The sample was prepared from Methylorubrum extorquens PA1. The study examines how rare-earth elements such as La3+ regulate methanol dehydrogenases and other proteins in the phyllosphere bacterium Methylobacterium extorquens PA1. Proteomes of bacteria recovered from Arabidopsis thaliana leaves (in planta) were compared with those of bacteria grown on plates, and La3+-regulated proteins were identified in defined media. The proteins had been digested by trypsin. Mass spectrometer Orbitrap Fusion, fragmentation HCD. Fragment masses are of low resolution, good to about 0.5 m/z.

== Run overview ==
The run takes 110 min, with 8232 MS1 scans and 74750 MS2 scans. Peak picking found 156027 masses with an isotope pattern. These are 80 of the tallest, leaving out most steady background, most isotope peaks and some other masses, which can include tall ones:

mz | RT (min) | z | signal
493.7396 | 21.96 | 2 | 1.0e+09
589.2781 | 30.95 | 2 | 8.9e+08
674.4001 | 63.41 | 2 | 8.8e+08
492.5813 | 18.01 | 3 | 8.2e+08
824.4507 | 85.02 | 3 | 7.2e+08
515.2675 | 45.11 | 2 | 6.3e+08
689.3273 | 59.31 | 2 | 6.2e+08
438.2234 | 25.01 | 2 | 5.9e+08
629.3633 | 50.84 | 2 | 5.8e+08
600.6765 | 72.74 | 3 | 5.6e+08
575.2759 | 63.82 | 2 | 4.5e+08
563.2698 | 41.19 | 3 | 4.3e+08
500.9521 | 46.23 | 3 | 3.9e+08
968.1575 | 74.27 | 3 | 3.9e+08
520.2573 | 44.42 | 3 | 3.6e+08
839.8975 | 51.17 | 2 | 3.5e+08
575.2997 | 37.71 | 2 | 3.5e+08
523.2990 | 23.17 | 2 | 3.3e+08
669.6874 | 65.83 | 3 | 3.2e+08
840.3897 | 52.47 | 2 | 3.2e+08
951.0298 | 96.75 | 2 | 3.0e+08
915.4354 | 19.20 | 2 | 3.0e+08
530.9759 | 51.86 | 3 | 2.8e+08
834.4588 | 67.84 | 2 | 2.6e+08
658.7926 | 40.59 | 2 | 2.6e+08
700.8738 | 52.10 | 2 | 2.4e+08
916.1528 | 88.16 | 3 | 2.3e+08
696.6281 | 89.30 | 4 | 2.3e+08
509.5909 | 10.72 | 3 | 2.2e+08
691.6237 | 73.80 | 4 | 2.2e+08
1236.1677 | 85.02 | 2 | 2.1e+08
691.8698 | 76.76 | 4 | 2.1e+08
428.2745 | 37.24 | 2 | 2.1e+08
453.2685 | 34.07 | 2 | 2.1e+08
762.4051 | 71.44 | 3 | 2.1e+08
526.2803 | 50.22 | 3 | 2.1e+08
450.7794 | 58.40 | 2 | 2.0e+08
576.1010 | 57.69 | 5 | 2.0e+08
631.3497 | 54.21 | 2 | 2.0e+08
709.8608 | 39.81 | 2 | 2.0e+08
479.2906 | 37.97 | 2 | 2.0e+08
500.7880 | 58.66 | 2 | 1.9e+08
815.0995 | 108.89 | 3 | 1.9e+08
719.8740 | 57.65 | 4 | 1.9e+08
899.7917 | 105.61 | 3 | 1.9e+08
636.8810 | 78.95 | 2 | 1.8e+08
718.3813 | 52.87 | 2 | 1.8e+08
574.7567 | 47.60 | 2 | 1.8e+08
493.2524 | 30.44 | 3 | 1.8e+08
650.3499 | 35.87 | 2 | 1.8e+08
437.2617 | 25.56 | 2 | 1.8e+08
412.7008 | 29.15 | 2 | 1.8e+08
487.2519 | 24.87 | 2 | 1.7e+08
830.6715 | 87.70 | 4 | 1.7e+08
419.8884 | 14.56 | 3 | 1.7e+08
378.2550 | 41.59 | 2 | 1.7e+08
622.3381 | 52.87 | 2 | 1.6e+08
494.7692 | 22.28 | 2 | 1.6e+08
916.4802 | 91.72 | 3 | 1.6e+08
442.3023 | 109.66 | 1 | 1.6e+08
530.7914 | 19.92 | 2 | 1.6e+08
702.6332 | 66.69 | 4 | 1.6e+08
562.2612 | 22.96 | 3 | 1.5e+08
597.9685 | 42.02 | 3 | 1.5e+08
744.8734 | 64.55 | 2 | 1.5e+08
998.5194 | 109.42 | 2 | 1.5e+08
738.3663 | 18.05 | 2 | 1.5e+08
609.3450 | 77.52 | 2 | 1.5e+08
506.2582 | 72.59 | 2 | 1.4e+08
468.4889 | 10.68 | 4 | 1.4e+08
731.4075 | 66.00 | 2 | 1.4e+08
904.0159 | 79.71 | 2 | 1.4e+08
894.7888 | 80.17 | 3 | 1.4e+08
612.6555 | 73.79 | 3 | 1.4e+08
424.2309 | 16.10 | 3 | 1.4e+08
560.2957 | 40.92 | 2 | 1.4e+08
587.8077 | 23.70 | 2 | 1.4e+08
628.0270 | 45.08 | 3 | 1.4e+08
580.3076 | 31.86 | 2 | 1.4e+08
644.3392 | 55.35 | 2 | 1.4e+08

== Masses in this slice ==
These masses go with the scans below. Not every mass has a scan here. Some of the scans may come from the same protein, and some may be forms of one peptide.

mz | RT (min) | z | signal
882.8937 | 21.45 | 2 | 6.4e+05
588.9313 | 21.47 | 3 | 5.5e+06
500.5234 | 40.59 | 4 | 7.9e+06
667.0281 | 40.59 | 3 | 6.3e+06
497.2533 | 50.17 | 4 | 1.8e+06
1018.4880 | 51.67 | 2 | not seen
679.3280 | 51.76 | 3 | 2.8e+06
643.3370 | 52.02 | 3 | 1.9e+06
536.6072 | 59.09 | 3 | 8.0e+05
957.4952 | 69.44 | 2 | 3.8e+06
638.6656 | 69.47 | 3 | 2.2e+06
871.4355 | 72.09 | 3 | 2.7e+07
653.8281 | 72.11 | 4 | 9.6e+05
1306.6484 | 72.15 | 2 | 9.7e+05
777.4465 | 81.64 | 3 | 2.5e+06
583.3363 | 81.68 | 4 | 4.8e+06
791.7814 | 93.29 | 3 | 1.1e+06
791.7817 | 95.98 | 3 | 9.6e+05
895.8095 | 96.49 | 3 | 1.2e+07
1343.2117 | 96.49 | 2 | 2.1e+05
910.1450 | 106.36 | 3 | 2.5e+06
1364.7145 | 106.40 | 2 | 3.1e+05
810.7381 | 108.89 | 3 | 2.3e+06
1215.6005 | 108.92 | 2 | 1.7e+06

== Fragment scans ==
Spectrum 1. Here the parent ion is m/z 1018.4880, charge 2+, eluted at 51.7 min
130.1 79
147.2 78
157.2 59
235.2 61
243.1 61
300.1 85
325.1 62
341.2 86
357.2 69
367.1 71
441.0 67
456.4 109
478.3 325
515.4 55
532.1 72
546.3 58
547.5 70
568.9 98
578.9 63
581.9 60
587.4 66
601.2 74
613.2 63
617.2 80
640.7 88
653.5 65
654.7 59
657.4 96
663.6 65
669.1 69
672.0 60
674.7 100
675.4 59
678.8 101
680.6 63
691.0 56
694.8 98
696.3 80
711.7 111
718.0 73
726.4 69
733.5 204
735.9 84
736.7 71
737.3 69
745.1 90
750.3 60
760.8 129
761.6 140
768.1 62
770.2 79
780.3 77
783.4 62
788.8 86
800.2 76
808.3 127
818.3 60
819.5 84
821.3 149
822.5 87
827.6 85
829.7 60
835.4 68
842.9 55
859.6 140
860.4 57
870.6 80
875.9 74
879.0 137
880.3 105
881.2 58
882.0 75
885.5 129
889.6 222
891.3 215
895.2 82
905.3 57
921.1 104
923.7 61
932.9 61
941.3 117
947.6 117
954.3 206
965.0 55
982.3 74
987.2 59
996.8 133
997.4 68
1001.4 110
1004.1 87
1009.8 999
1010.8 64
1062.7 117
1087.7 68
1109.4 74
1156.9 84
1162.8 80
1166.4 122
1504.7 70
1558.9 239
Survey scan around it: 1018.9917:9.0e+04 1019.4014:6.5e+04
Candidate peptides:
  EEGAEAQSGDRVTIDFVGR: 90%
Fragment assignments: 478.3 y4, 1062.7 y9, 532.1 y9^2, 954.3 y18^2, 587.4 b6, 859.6 b9, 1558.9 b15, 157.2 y1-H2O, 889.6 y8-NH3 or y17^2, 1009.8 parent-H2O^2, 860.4 b9 13C

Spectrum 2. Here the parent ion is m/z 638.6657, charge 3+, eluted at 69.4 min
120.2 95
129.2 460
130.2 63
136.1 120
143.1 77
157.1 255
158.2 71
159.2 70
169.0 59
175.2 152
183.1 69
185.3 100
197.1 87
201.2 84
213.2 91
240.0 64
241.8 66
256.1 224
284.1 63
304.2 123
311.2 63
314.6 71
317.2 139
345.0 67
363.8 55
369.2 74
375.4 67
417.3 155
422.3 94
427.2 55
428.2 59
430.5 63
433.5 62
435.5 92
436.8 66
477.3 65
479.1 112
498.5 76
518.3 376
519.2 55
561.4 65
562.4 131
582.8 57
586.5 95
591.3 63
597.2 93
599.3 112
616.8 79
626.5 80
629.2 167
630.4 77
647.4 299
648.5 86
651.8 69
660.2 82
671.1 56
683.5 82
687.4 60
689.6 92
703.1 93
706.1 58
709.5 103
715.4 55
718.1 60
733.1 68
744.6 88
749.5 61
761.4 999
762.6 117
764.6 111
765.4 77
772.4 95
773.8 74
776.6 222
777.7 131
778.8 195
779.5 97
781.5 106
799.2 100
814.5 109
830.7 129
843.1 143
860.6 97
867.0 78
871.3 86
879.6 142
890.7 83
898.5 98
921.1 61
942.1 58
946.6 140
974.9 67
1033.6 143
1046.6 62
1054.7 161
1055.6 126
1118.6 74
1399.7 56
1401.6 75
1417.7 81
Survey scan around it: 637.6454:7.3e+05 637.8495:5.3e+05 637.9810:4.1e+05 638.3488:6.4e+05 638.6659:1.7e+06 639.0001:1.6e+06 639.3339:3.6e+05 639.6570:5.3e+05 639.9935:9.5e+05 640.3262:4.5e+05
Candidate peptides:
  (carb)-LVLKPSDEEVNETLER: 90%
Fragment assignments: 175.2 y1, 304.2 y2, 417.3 y3, 518.3 y4, 647.4 y5, 761.4 y6, 860.6 y7, 1118.6 y9, 1417.7 y12, 709.5 y12^2, 879.6 y15^2, 157.1 b1, 256.1 b2, 369.2 b3, 1054.7 b9, 749.5 b13^2, 1399.7 y12-H2O, 764.6 y13-H2O^2, 779.5 b7-NH3, 129.2 a1, 519.2 y4 13C, 648.5 y5 13C, 1055.6 b9 13C

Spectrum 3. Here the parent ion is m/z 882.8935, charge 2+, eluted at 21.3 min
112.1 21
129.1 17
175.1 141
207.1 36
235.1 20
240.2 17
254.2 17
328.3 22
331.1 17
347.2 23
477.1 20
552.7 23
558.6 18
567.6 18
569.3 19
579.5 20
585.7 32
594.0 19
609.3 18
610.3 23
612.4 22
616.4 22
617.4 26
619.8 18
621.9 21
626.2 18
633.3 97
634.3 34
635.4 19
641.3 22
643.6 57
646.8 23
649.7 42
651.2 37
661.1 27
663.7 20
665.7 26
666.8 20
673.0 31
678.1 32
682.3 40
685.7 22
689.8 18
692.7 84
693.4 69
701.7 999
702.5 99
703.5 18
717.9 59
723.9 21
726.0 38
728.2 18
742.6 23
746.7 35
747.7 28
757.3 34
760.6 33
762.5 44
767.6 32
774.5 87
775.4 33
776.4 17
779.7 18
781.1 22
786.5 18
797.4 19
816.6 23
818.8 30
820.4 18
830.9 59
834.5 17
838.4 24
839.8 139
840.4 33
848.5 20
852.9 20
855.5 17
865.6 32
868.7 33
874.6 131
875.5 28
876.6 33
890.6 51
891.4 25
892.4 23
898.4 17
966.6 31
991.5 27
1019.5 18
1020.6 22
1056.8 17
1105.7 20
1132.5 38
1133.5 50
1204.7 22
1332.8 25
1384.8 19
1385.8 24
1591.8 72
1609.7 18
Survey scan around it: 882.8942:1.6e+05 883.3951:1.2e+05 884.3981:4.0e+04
Candidate peptides:
  SFEPREEGAEAQSGDR: 99%
Fragment assignments: 175.1 y1, 347.2 y3, 633.3 y6, 762.5 y7, 890.6 y9, 701.7 y13^2, 839.8 y15^2, 235.1 b2, 617.4 b5, 1132.5 b10, 616.4 y6-NH3, 692.7 y13-H2O^2, 207.1 a2, 634.3 y6 13C, 891.4 y9 13C

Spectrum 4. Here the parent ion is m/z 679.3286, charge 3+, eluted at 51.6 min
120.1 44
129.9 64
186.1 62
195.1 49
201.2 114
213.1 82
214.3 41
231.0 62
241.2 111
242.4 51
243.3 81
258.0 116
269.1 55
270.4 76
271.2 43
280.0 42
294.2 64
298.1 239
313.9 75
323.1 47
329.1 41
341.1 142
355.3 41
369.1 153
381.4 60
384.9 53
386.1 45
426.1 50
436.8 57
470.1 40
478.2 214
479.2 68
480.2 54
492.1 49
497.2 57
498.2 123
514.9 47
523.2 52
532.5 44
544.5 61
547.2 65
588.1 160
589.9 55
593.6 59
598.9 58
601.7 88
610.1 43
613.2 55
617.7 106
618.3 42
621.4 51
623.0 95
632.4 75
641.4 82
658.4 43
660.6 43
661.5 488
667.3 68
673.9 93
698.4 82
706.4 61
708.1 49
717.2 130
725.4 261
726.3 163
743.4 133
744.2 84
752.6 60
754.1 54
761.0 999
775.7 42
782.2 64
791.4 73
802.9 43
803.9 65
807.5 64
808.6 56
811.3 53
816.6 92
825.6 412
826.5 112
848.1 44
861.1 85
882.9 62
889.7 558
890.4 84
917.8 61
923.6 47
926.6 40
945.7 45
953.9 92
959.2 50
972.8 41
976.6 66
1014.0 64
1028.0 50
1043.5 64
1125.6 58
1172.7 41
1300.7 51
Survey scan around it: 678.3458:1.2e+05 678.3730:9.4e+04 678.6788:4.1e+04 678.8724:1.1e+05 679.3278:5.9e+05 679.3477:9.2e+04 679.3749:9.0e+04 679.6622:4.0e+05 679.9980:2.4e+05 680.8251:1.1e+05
Candidate peptides:
  EEGAEAQSGDRVTIDFVGR: 99%
Fragment assignments: 478.2 y4, 706.4 y6, 807.5 y7, 617.7 y11^2, 661.5 y12^2, 725.4 y13^2, 761.0 y14^2, 825.6 y15^2, 861.1 y16^2, 889.7 y17^2, 953.9 y18^2, 816.6 y15-H2O^2, 241.2 b2-H2O, 298.1 b3-H2O, 369.1 b4-H2O, 498.2 b5-H2O, 120.1 F immonium, 479.2 y4 13C

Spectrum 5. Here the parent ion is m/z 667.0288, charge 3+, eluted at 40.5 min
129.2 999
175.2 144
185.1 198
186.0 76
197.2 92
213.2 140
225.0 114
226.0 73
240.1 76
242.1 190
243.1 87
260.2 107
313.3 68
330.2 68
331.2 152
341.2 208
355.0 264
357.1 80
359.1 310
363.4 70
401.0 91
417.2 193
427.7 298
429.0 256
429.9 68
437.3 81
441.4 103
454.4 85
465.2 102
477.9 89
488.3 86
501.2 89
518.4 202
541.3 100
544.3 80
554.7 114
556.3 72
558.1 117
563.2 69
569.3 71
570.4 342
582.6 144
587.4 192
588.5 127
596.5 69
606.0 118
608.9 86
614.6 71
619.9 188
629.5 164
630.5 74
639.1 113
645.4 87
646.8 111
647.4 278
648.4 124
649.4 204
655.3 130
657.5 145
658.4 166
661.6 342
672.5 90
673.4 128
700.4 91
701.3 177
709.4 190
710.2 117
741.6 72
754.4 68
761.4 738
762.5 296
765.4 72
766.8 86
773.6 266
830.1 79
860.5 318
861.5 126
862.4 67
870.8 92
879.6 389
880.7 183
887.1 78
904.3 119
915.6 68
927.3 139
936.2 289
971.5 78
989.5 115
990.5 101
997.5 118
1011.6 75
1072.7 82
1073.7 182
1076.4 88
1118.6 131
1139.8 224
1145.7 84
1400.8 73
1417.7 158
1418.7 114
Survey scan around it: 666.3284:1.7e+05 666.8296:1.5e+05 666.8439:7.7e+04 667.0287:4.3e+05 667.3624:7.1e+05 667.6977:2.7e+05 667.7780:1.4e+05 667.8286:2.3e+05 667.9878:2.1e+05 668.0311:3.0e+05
Relative to scan 2, the neutral mass is about 85.09 Da heavier. Shared peaks include that scan's y4, y5, y6, y7, y9, y12, y12^2 and y15^2. Shifted by that mass: that scan's b1 to 242.1 (b2 here), b2 to 341.2 (b3 here), b3 to 454.4 (b4 here), b9 to 1139.8 (b10 here).
Candidate peptides:
  KLVLKPSDEEVNETLER: 99%
Fragment assignments: 175.2 y1, 417.2 y3, 518.4 y4, 647.4 y5, 761.4 y6, 860.5 y7, 989.5 y8, 1118.6 y9, 1417.7 y12, 709.4 y12^2, 773.6 y13^2, 830.1 y14^2, 879.6 y15^2, 936.2 y16^2, 242.1 b2, 341.2 b3, 454.4 b4, 582.6 b5, 441.4 b8^2, 1139.8 b10, 570.4 b10^2, 619.9 b11^2, 741.6 b13^2, 501.2 y4-NH3, 971.5 y8-H2O, 1400.8 y12-NH3, 437.3 b4-NH3, 313.3 a3, 648.4 y5 13C, 762.5 y6 13C, 861.5 y7 13C, 1418.7 y12 13C

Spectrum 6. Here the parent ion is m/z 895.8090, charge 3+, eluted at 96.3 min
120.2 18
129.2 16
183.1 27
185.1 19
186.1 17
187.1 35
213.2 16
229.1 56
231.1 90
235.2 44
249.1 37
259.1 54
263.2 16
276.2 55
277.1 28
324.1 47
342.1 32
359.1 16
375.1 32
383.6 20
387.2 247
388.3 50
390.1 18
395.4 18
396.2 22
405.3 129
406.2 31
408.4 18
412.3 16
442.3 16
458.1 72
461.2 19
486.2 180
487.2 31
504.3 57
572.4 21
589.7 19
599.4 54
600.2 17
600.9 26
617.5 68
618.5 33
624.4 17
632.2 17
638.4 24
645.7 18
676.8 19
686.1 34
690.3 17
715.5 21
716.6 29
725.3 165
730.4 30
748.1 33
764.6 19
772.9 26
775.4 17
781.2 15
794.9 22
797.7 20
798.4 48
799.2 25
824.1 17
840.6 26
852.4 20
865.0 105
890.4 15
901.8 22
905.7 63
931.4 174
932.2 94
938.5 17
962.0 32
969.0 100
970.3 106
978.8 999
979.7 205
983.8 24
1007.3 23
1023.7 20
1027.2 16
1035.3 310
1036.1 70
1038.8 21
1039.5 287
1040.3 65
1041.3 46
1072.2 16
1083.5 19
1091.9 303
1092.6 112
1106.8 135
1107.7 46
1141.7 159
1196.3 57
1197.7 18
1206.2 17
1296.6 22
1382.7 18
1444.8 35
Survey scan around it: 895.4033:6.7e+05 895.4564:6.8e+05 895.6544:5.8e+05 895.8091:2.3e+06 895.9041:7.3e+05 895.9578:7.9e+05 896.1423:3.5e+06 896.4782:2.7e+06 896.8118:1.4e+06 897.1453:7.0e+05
Candidate peptides:
  EFQVLLPANELEDRLNTELSNIK: 90%
Fragment assignments: 231.1 y4^2, 716.6 y12^2, 978.8 y17^2, 1035.3 y18^2, 1091.9 y19^2, 405.3 b3, 504.3 b4, 617.5 b5, 730.4 b6, 1141.7 b10, 259.1 b2-H2O, 387.2 b3-H2O, 486.2 b4-H2O, 599.4 b5-H2O, 249.1 a2, 406.2 b3 13C, 618.5 b5 13C

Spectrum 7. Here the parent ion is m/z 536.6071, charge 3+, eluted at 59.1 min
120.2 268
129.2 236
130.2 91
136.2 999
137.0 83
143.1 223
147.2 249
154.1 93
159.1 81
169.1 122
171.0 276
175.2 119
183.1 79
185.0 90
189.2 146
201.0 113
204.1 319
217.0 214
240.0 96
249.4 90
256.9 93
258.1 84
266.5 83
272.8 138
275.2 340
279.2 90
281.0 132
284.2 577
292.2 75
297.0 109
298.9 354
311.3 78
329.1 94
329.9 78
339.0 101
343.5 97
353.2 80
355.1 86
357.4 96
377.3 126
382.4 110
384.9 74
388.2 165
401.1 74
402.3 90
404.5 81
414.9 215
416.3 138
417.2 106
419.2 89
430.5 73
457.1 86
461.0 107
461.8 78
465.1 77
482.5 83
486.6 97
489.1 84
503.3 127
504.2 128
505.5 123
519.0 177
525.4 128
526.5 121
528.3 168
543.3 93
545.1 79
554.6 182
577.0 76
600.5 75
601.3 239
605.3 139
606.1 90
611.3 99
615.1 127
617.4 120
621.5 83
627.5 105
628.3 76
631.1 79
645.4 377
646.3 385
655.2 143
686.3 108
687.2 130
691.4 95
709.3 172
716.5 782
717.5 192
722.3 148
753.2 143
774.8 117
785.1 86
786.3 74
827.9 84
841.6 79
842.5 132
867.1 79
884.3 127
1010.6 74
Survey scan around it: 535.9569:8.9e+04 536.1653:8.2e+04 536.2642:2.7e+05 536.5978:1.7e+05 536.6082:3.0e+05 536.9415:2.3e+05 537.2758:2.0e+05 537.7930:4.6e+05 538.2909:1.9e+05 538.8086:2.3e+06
Candidate peptides:
  VAFPADYQAEQLAGK: 99%
Fragment assignments: 147.2 y1, 204.1 y2, 275.2 y3, 388.2 y4, 645.4 y6, 716.5 y7, 504.2 y9^2, 646.3 y12^2, 171.0 b2, 601.3 b6, 482.5 b9^2, 143.1 a2, 120.2 F immonium, 136.2 Y immonium, 717.5 y7 13C

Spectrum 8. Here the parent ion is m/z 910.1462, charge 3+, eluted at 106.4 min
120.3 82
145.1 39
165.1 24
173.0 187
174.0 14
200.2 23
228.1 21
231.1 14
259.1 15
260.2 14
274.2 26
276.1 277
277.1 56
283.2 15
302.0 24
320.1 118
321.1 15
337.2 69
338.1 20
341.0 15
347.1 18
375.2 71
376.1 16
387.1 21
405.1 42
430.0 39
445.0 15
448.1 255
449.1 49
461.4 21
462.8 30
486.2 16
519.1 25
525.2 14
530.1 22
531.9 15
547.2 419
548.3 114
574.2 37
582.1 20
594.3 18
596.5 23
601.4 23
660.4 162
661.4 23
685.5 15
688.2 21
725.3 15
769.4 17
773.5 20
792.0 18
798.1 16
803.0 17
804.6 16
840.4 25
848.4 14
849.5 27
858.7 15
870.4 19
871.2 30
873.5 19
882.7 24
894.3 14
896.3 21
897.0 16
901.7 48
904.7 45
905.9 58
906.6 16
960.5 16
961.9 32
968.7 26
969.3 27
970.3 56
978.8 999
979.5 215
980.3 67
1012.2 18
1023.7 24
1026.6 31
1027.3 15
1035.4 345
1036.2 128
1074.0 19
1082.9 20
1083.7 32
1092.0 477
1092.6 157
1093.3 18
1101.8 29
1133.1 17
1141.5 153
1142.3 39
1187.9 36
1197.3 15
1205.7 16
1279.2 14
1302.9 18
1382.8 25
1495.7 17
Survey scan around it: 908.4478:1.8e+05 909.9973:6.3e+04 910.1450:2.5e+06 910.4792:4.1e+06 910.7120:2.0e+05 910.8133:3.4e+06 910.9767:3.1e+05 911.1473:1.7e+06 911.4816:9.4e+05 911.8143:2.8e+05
Relative to scan 6, this peptide measures about 43.01 Da heavier. The peaks in common include that scan's y17^2, y18^2 and y19^2. Shifted by that mass: scan 6's b3 to 448.1, b4 to 547.2, b5 to 660.4, b6 to 773.5.
Candidate peptides:
  (carb)-EFQVLLPANELEDRLNTELSNIK: 90%
Fragment assignments: 574.2 y5, 978.8 y17^2, 1035.4 y18^2, 1092.0 y19^2, 1141.5 y20^2, 173.0 b1, 320.1 b2, 448.1 b3, 547.2 b4, 660.4 b5, 773.5 b6, 849.5 b14^2, 905.9 b15^2, 302.0 b2-H2O, 530.1 b4-NH3, 840.4 b14-H2O^2, 145.1 a1, 449.1 b3 13C, 548.3 b4 13C, 661.4 b5 13C

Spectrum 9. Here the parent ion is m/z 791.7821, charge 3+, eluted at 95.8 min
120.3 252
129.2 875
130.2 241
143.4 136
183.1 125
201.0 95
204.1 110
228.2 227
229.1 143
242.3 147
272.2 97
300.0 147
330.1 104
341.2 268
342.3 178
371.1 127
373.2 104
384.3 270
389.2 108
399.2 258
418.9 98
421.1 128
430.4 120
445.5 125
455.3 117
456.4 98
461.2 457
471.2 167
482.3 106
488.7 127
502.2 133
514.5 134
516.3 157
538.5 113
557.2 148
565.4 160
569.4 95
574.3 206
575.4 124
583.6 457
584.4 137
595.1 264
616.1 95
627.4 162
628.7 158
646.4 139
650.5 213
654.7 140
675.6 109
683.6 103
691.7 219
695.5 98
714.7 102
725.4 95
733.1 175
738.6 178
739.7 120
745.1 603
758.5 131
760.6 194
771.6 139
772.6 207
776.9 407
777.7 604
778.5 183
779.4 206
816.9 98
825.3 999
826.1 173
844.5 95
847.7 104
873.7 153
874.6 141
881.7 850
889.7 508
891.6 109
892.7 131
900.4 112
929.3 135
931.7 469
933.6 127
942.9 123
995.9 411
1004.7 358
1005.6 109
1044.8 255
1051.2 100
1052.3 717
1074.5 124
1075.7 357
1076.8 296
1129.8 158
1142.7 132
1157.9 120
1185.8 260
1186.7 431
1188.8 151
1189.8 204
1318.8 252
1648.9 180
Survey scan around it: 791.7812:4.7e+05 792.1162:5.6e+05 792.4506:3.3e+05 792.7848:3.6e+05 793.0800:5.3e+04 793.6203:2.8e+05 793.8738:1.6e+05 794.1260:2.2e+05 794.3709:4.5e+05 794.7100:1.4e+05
Candidate peptides:
  VK(carb)LEVLPSFELADLSDVSIKK: 45%
  (carb)-VKLEVLPSFELADLSDVSIKK: 25%
The site of the modification is ambiguous.
Fragment assignments (top candidate): 889.7 y8, 445.5 y8^2, 1004.7 y9, 1075.7 y10, 538.5 y10^2, 1188.8 y11, 595.1 y11^2, 733.1 y13^2, 776.9 y14^2, 1648.9 y15, 825.3 y15^2, 881.7 y16^2, 995.9 y18^2, 1052.3 y19^2, 384.3 b3, 1185.8 b10, 129.2 y1-H2O, 758.5 y7-H2O, 891.6 b8-H2O or b16-H2O^2, 120.3 F immonium, 1005.6 y9 13C, 1076.8 y10 13C

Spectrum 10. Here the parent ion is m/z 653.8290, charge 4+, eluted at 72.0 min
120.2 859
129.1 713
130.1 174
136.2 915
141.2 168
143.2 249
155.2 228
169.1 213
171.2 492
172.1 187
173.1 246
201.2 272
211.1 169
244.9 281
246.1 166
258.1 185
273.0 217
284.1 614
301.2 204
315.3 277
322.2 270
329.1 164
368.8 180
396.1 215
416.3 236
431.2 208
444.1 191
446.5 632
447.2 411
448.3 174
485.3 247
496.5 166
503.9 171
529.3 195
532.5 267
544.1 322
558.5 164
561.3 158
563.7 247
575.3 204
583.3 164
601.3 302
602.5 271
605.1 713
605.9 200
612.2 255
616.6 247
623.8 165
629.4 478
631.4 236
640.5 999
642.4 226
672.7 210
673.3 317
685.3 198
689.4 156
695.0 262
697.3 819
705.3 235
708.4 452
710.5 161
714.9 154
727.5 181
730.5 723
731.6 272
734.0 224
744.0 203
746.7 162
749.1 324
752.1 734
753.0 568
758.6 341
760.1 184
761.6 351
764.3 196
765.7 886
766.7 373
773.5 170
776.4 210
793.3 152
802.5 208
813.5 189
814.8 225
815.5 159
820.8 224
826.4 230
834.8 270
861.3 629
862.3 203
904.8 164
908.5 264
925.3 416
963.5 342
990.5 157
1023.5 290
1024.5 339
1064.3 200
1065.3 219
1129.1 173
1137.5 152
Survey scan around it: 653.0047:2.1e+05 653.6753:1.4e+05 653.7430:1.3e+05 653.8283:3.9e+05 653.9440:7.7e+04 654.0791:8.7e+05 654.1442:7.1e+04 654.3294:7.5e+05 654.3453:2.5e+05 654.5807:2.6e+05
Candidate peptides:
  VAFPADYQAEQLAGKDAEFDVTVK: 99%
Fragment assignments: 446.5 y4, 561.3 y5, 708.4 y6, 908.5 y8, 1023.5 y9, 605.1 y11^2, 640.5 y12^2, 697.3 y13^2, 861.3 y16^2, 925.3 y17^2, 1064.3 y19^2, 171.2 b2, 601.3 b6, 764.3 b7, 963.5 b9, 129.1 y1-H2O, 583.3 b6-H2O, 143.2 a2, 120.2 F immonium, 136.2 Y immonium

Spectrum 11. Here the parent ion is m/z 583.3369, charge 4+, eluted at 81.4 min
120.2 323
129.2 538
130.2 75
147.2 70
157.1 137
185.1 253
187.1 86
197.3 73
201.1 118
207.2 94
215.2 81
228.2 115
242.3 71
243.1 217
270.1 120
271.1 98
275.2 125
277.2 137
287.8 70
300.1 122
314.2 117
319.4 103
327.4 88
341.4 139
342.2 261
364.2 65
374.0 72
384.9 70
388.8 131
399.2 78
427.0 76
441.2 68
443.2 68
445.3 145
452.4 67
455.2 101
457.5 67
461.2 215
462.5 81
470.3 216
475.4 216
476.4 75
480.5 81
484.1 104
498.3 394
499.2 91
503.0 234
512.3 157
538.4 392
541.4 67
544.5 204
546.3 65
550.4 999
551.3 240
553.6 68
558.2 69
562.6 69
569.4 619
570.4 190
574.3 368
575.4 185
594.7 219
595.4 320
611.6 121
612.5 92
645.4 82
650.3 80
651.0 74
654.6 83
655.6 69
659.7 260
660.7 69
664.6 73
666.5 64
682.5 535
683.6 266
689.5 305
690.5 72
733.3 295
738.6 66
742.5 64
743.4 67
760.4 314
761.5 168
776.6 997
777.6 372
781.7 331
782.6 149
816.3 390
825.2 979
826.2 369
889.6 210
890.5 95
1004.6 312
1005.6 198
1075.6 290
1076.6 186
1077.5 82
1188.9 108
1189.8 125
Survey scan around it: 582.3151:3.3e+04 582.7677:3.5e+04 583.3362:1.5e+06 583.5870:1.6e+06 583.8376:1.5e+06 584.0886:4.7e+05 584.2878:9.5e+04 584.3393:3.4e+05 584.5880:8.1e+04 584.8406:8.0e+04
Candidate peptides:
  VKLEVLPSFELADLSDVSIKK: 99%
Fragment assignments: 147.2 y1, 275.2 y2, 475.4 y4, 574.3 y5, 287.8 y5^2, 689.5 y6, 388.8 y7^2, 889.6 y8, 445.3 y8^2, 1004.6 y9, 503.0 y9^2, 1075.6 y10, 538.4 y10^2, 1188.9 y11, 659.7 y12^2, 733.3 y13^2, 825.2 y15^2, 550.4 y15^3, 228.2 b2, 341.4 b3, 470.3 b4, 569.4 b5, 682.5 b6, 129.2 y1-H2O, 452.4 b4-H2O, 776.6 y7 or y14^2, 120.2 F immonium, 476.4 y4 13C, 570.4 b5 13C, 575.4 y5 13C, 683.6 b6 13C, 690.5 y6 13C, 890.5 y8 13C, 1005.6 y9 13C, 1076.6 y10 13C

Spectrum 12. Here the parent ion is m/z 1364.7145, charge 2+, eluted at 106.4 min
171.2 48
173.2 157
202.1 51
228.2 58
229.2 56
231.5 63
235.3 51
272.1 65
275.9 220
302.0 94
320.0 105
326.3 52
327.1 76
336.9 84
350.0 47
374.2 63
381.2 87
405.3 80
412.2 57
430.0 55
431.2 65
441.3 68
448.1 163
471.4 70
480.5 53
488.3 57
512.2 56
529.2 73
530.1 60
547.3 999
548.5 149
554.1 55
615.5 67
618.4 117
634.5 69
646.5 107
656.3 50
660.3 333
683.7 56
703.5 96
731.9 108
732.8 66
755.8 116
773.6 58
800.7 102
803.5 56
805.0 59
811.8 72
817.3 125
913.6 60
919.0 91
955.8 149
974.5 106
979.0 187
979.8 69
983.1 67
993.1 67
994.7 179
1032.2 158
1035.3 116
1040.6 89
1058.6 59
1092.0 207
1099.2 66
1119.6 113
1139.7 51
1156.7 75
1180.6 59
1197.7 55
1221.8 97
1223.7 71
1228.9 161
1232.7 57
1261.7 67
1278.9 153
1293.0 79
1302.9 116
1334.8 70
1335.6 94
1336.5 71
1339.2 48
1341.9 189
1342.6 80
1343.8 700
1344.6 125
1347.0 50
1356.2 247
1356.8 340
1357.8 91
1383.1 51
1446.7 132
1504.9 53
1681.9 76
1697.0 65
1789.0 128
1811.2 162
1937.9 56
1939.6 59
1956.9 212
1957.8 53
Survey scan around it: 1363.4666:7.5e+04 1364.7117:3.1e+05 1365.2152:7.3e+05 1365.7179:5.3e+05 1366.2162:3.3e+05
Candidate peptides:
  (carb)-EFQVLLPANELEDRLNTELSNIK: 40%
Fragment assignments: 374.2 y3, 703.5 y6, 1302.9 y11, 979.0 y17^2, 1035.3 y18^2, 1092.0 y19^2, 1278.9 y22^2, 173.2 b1, 320.0 b2, 448.1 b3, 547.3 b4, 660.3 b5, 773.6 b6, 1811.2 b15, 1937.9 y17-H2O, 302.0 b2-H2O, 431.2 b3-NH3, 529.2 b4-H2O, 913.6 a8, 1156.7 a10

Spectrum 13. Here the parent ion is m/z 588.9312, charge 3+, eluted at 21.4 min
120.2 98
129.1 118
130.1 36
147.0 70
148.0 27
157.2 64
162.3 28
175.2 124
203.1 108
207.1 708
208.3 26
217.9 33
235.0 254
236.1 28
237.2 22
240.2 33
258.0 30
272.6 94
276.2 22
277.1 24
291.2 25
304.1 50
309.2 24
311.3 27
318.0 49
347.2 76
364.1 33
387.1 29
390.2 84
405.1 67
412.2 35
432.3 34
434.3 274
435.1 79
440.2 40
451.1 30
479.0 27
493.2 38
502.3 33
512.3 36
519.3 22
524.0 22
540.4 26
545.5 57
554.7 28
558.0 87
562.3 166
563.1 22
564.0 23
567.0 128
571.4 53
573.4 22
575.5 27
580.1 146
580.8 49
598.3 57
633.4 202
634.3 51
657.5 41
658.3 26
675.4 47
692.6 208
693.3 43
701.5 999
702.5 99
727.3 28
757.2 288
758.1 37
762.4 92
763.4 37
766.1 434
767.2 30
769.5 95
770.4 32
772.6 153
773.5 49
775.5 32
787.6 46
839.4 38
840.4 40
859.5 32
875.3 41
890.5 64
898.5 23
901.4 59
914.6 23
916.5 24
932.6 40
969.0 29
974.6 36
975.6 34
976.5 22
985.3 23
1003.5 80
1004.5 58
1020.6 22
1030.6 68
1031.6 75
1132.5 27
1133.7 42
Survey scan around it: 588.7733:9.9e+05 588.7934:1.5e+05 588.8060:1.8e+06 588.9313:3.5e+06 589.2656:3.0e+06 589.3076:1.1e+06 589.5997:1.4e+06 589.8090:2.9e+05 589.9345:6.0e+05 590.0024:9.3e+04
Same neutral mass as scan 3, at another charge and at about the same time. The peaks in common include scan 3's b10, y1, y3, y6, y7, y9, y13^2 and y15^2.
Candidate peptides:
  SFEPREEGAEAQSGDR: 99%
Fragment assignments: 175.2 y1, 347.2 y3, 434.3 y4, 562.3 y5, 633.4 y6, 762.4 y7, 890.5 y9, 701.5 y13^2, 766.1 y14^2, 839.4 y15^2, 235.0 b2, 364.1 b3, 1003.5 b9, 1132.5 b10, 567.0 b10^2, 157.2 y1-H2O, 692.6 y13-H2O^2, 558.0 b10-H2O^2, 207.1 a2, 120.2 F immonium, 435.1 y4 13C, 563.1 y5 13C, 634.3 y6 13C, 763.4 y7 13C, 1004.5 b9 13C

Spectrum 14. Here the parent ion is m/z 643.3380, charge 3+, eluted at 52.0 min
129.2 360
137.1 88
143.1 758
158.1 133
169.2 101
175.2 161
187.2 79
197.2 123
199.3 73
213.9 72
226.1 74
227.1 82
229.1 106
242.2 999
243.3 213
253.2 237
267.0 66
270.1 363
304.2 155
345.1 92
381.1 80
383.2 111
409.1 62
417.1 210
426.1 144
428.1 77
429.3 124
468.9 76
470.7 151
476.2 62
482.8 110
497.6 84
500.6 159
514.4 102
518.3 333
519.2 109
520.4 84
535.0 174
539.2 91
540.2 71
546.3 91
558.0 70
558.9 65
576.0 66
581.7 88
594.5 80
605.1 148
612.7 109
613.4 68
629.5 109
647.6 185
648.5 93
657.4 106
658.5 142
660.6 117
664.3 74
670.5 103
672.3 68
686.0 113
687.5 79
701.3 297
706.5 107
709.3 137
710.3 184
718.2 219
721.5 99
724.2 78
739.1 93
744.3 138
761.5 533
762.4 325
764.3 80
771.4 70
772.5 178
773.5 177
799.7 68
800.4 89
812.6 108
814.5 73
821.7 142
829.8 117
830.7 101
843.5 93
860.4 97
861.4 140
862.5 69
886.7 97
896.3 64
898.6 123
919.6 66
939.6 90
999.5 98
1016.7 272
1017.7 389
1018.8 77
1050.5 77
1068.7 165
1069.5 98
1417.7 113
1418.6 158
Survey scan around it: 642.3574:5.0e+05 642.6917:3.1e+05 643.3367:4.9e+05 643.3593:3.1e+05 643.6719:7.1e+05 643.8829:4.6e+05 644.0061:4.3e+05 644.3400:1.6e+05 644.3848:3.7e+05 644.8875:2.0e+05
Compared with scan 2, this peptide measures about 14.02 Da heavier. Recurring here: scan 2's y2, y3, y4, y5, y6, y7, y12 and y12^2. Moved by the same mass: scan 2's b2 to 270.1, b3 to 383.2, b9 to 1068.7.
Candidate peptides:
  (cam)-LVLKPSDEEVNETLER: 65%
Fragment assignments: 175.2 y1, 304.2 y2, 417.1 y3, 518.3 y4, 647.6 y5, 761.5 y6, 860.4 y7, 1417.7 y12, 709.3 y12^2, 829.8 y14^2, 270.1 b2, 383.2 b3, 939.6 b8, 470.7 b8^2, 1068.7 b9, 535.0 b9^2, 158.1 y1-NH3, 744.3 y6-NH3, 843.5 y7-NH3, 143.1 a1, 242.2 a2, 519.2 y4 13C, 648.5 y5 13C, 762.4 y6 13C, 1069.5 b9 13C

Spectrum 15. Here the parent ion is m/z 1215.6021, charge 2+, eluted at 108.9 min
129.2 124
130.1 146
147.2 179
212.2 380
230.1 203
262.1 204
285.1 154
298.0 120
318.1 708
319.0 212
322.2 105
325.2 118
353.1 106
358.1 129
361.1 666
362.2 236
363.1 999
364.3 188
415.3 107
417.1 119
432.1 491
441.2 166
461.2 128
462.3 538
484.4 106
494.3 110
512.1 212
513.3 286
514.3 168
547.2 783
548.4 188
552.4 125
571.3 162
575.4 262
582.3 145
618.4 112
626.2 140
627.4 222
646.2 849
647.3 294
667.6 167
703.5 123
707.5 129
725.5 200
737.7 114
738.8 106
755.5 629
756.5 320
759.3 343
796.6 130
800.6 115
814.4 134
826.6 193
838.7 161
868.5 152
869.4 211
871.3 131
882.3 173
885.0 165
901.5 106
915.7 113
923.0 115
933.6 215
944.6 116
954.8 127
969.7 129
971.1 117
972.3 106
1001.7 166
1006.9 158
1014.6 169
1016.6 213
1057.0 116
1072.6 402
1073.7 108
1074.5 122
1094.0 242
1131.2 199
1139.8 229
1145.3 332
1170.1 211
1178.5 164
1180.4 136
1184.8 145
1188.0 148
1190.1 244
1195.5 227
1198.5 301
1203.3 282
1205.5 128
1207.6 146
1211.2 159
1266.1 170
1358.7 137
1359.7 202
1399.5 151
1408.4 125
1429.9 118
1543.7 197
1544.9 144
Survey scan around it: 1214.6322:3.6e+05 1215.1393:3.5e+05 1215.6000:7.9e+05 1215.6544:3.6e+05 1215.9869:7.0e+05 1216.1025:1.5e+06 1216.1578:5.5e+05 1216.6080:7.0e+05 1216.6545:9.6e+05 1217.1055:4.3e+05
Candidate peptides:
  (carb)-SVMADVLQNAVNEANQQIVTDK: 90%
Fragment assignments: 147.2 y1, 262.1 y2, 363.1 y3, 462.3 y4, 575.4 y5, 703.5 y6, 1016.6 y9, 1358.7 y12, 1543.7 y14, 230.1 b2, 361.1 b3, 432.1 b4, 547.2 b5, 646.2 b6, 759.3 b7, 1072.6 b10, 130.1 y1-NH3, 212.2 b2-H2O, 869.4 b8-H2O, 362.2 b3 13C, 364.3 y3 13C, 647.3 b6 13C, 1073.7 b10 13C

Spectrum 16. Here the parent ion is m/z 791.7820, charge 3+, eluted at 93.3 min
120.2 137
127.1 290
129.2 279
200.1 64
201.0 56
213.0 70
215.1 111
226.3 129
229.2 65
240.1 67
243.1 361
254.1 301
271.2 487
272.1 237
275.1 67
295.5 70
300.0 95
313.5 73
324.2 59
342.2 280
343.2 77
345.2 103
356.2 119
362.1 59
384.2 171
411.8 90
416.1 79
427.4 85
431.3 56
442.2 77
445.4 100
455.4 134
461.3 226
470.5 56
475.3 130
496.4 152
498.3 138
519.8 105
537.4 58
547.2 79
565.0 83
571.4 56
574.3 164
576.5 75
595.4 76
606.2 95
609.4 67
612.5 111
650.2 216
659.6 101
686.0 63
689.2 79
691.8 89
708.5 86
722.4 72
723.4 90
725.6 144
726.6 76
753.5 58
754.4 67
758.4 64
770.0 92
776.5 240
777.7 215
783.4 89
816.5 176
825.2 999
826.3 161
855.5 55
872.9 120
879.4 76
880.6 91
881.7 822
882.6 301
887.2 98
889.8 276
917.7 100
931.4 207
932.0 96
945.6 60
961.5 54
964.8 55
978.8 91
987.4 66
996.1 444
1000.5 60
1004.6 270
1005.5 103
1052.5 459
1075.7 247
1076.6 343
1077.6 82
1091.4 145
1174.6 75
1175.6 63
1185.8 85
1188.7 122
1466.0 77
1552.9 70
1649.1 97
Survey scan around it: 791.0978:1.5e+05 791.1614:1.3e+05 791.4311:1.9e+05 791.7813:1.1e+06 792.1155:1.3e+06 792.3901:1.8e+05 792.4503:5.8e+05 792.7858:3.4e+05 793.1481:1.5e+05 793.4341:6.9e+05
Candidate peptides:
  VK(carb)LEVLPSFELADLSDVSIKK: 45%
  (carb)-VKLEVLPSFELADLSDVSIKK: 40%
The site of the modification is ambiguous.
Fragment assignments (top candidate): 275.1 y2, 475.3 y4, 574.3 y5, 345.2 y6^2, 776.5 y7, 889.8 y8, 445.4 y8^2, 1004.6 y9, 1075.7 y10, 1188.7 y11, 659.6 y12^2, 1649.1 y15, 825.2 y15^2, 881.7 y16^2, 931.4 y17^2, 1052.5 y19^2, 271.2 b2, 384.2 b3, 612.5 b5, 725.6 b6, 411.8 b7^2, 455.4 b8^2, 1185.8 b10, 650.2 b11^2, 254.1 b2-NH3, 496.4 b4-NH3, 708.5 b6-NH3, 243.1 a2, 120.2 F immonium, 726.6 b6 13C, 1005.5 y9 13C

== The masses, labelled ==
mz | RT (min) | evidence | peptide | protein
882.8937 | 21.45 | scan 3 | SFEPREEGAEAQSGDR | tig
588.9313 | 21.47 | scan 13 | SFEPREEGAEAQSGDR | tig
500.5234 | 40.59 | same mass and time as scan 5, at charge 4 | KLVLKPSDEEVNETLER | tig
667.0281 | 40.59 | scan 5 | KLVLKPSDEEVNETLER | tig
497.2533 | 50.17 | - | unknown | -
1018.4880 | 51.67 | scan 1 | EEGAEAQSGDRVTIDFVGR | tig
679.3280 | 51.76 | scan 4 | EEGAEAQSGDRVTIDFVGR | tig
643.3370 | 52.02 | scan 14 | (cam)-LVLKPSDEEVNETLER (uncertain) | tig, if the peptide is right
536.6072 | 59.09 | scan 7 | VAFPADYQAEQLAGK | tig
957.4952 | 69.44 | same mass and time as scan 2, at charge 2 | (carb)-LVLKPSDEEVNETLER | tig
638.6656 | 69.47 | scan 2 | (carb)-LVLKPSDEEVNETLER | tig
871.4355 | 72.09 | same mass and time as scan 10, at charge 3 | VAFPADYQAEQLAGKDAEFDVTVK | tig
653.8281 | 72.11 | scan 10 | VAFPADYQAEQLAGKDAEFDVTVK | tig
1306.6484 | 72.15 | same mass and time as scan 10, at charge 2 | VAFPADYQAEQLAGKDAEFDVTVK | tig
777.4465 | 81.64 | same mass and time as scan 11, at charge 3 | VKLEVLPSFELADLSDVSIKK | tig
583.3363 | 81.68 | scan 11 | VKLEVLPSFELADLSDVSIKK | tig
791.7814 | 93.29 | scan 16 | VK(carb)LEVLPSFELADLSDVSIKK (site uncertain) | tig
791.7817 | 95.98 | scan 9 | VK(carb)LEVLPSFELADLSDVSIKK (only a guess) | tig, if the peptide is right
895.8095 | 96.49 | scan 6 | EFQVLLPANELEDRLNTELSNIK | tig
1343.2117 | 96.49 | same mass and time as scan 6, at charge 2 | EFQVLLPANELEDRLNTELSNIK | tig
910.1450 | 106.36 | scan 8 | (carb)-EFQVLLPANELEDRLNTELSNIK | tig
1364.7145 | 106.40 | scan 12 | (carb)-EFQVLLPANELEDRLNTELSNIK (only a guess) | tig, if the peptide is right
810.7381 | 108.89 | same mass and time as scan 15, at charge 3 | (carb)-SVMADVLQNAVNEANQQIVTDK | tig
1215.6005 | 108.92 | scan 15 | (carb)-SVMADVLQNAVNEANQQIVTDK | tig

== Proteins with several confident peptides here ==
- Scans 1, 2, 3, 4, 5, 6, 7, 8, 10, 11, 13, 15 and 16: 9 peptides of Trigger factor (tig, A9W5F4, Methylorubrum extorquens). These scans cover residues 14-36, 61-82, 117-153, 160-183 and 227-250 of its 478 residues. Scans 9, 12 and 14 may belong here too.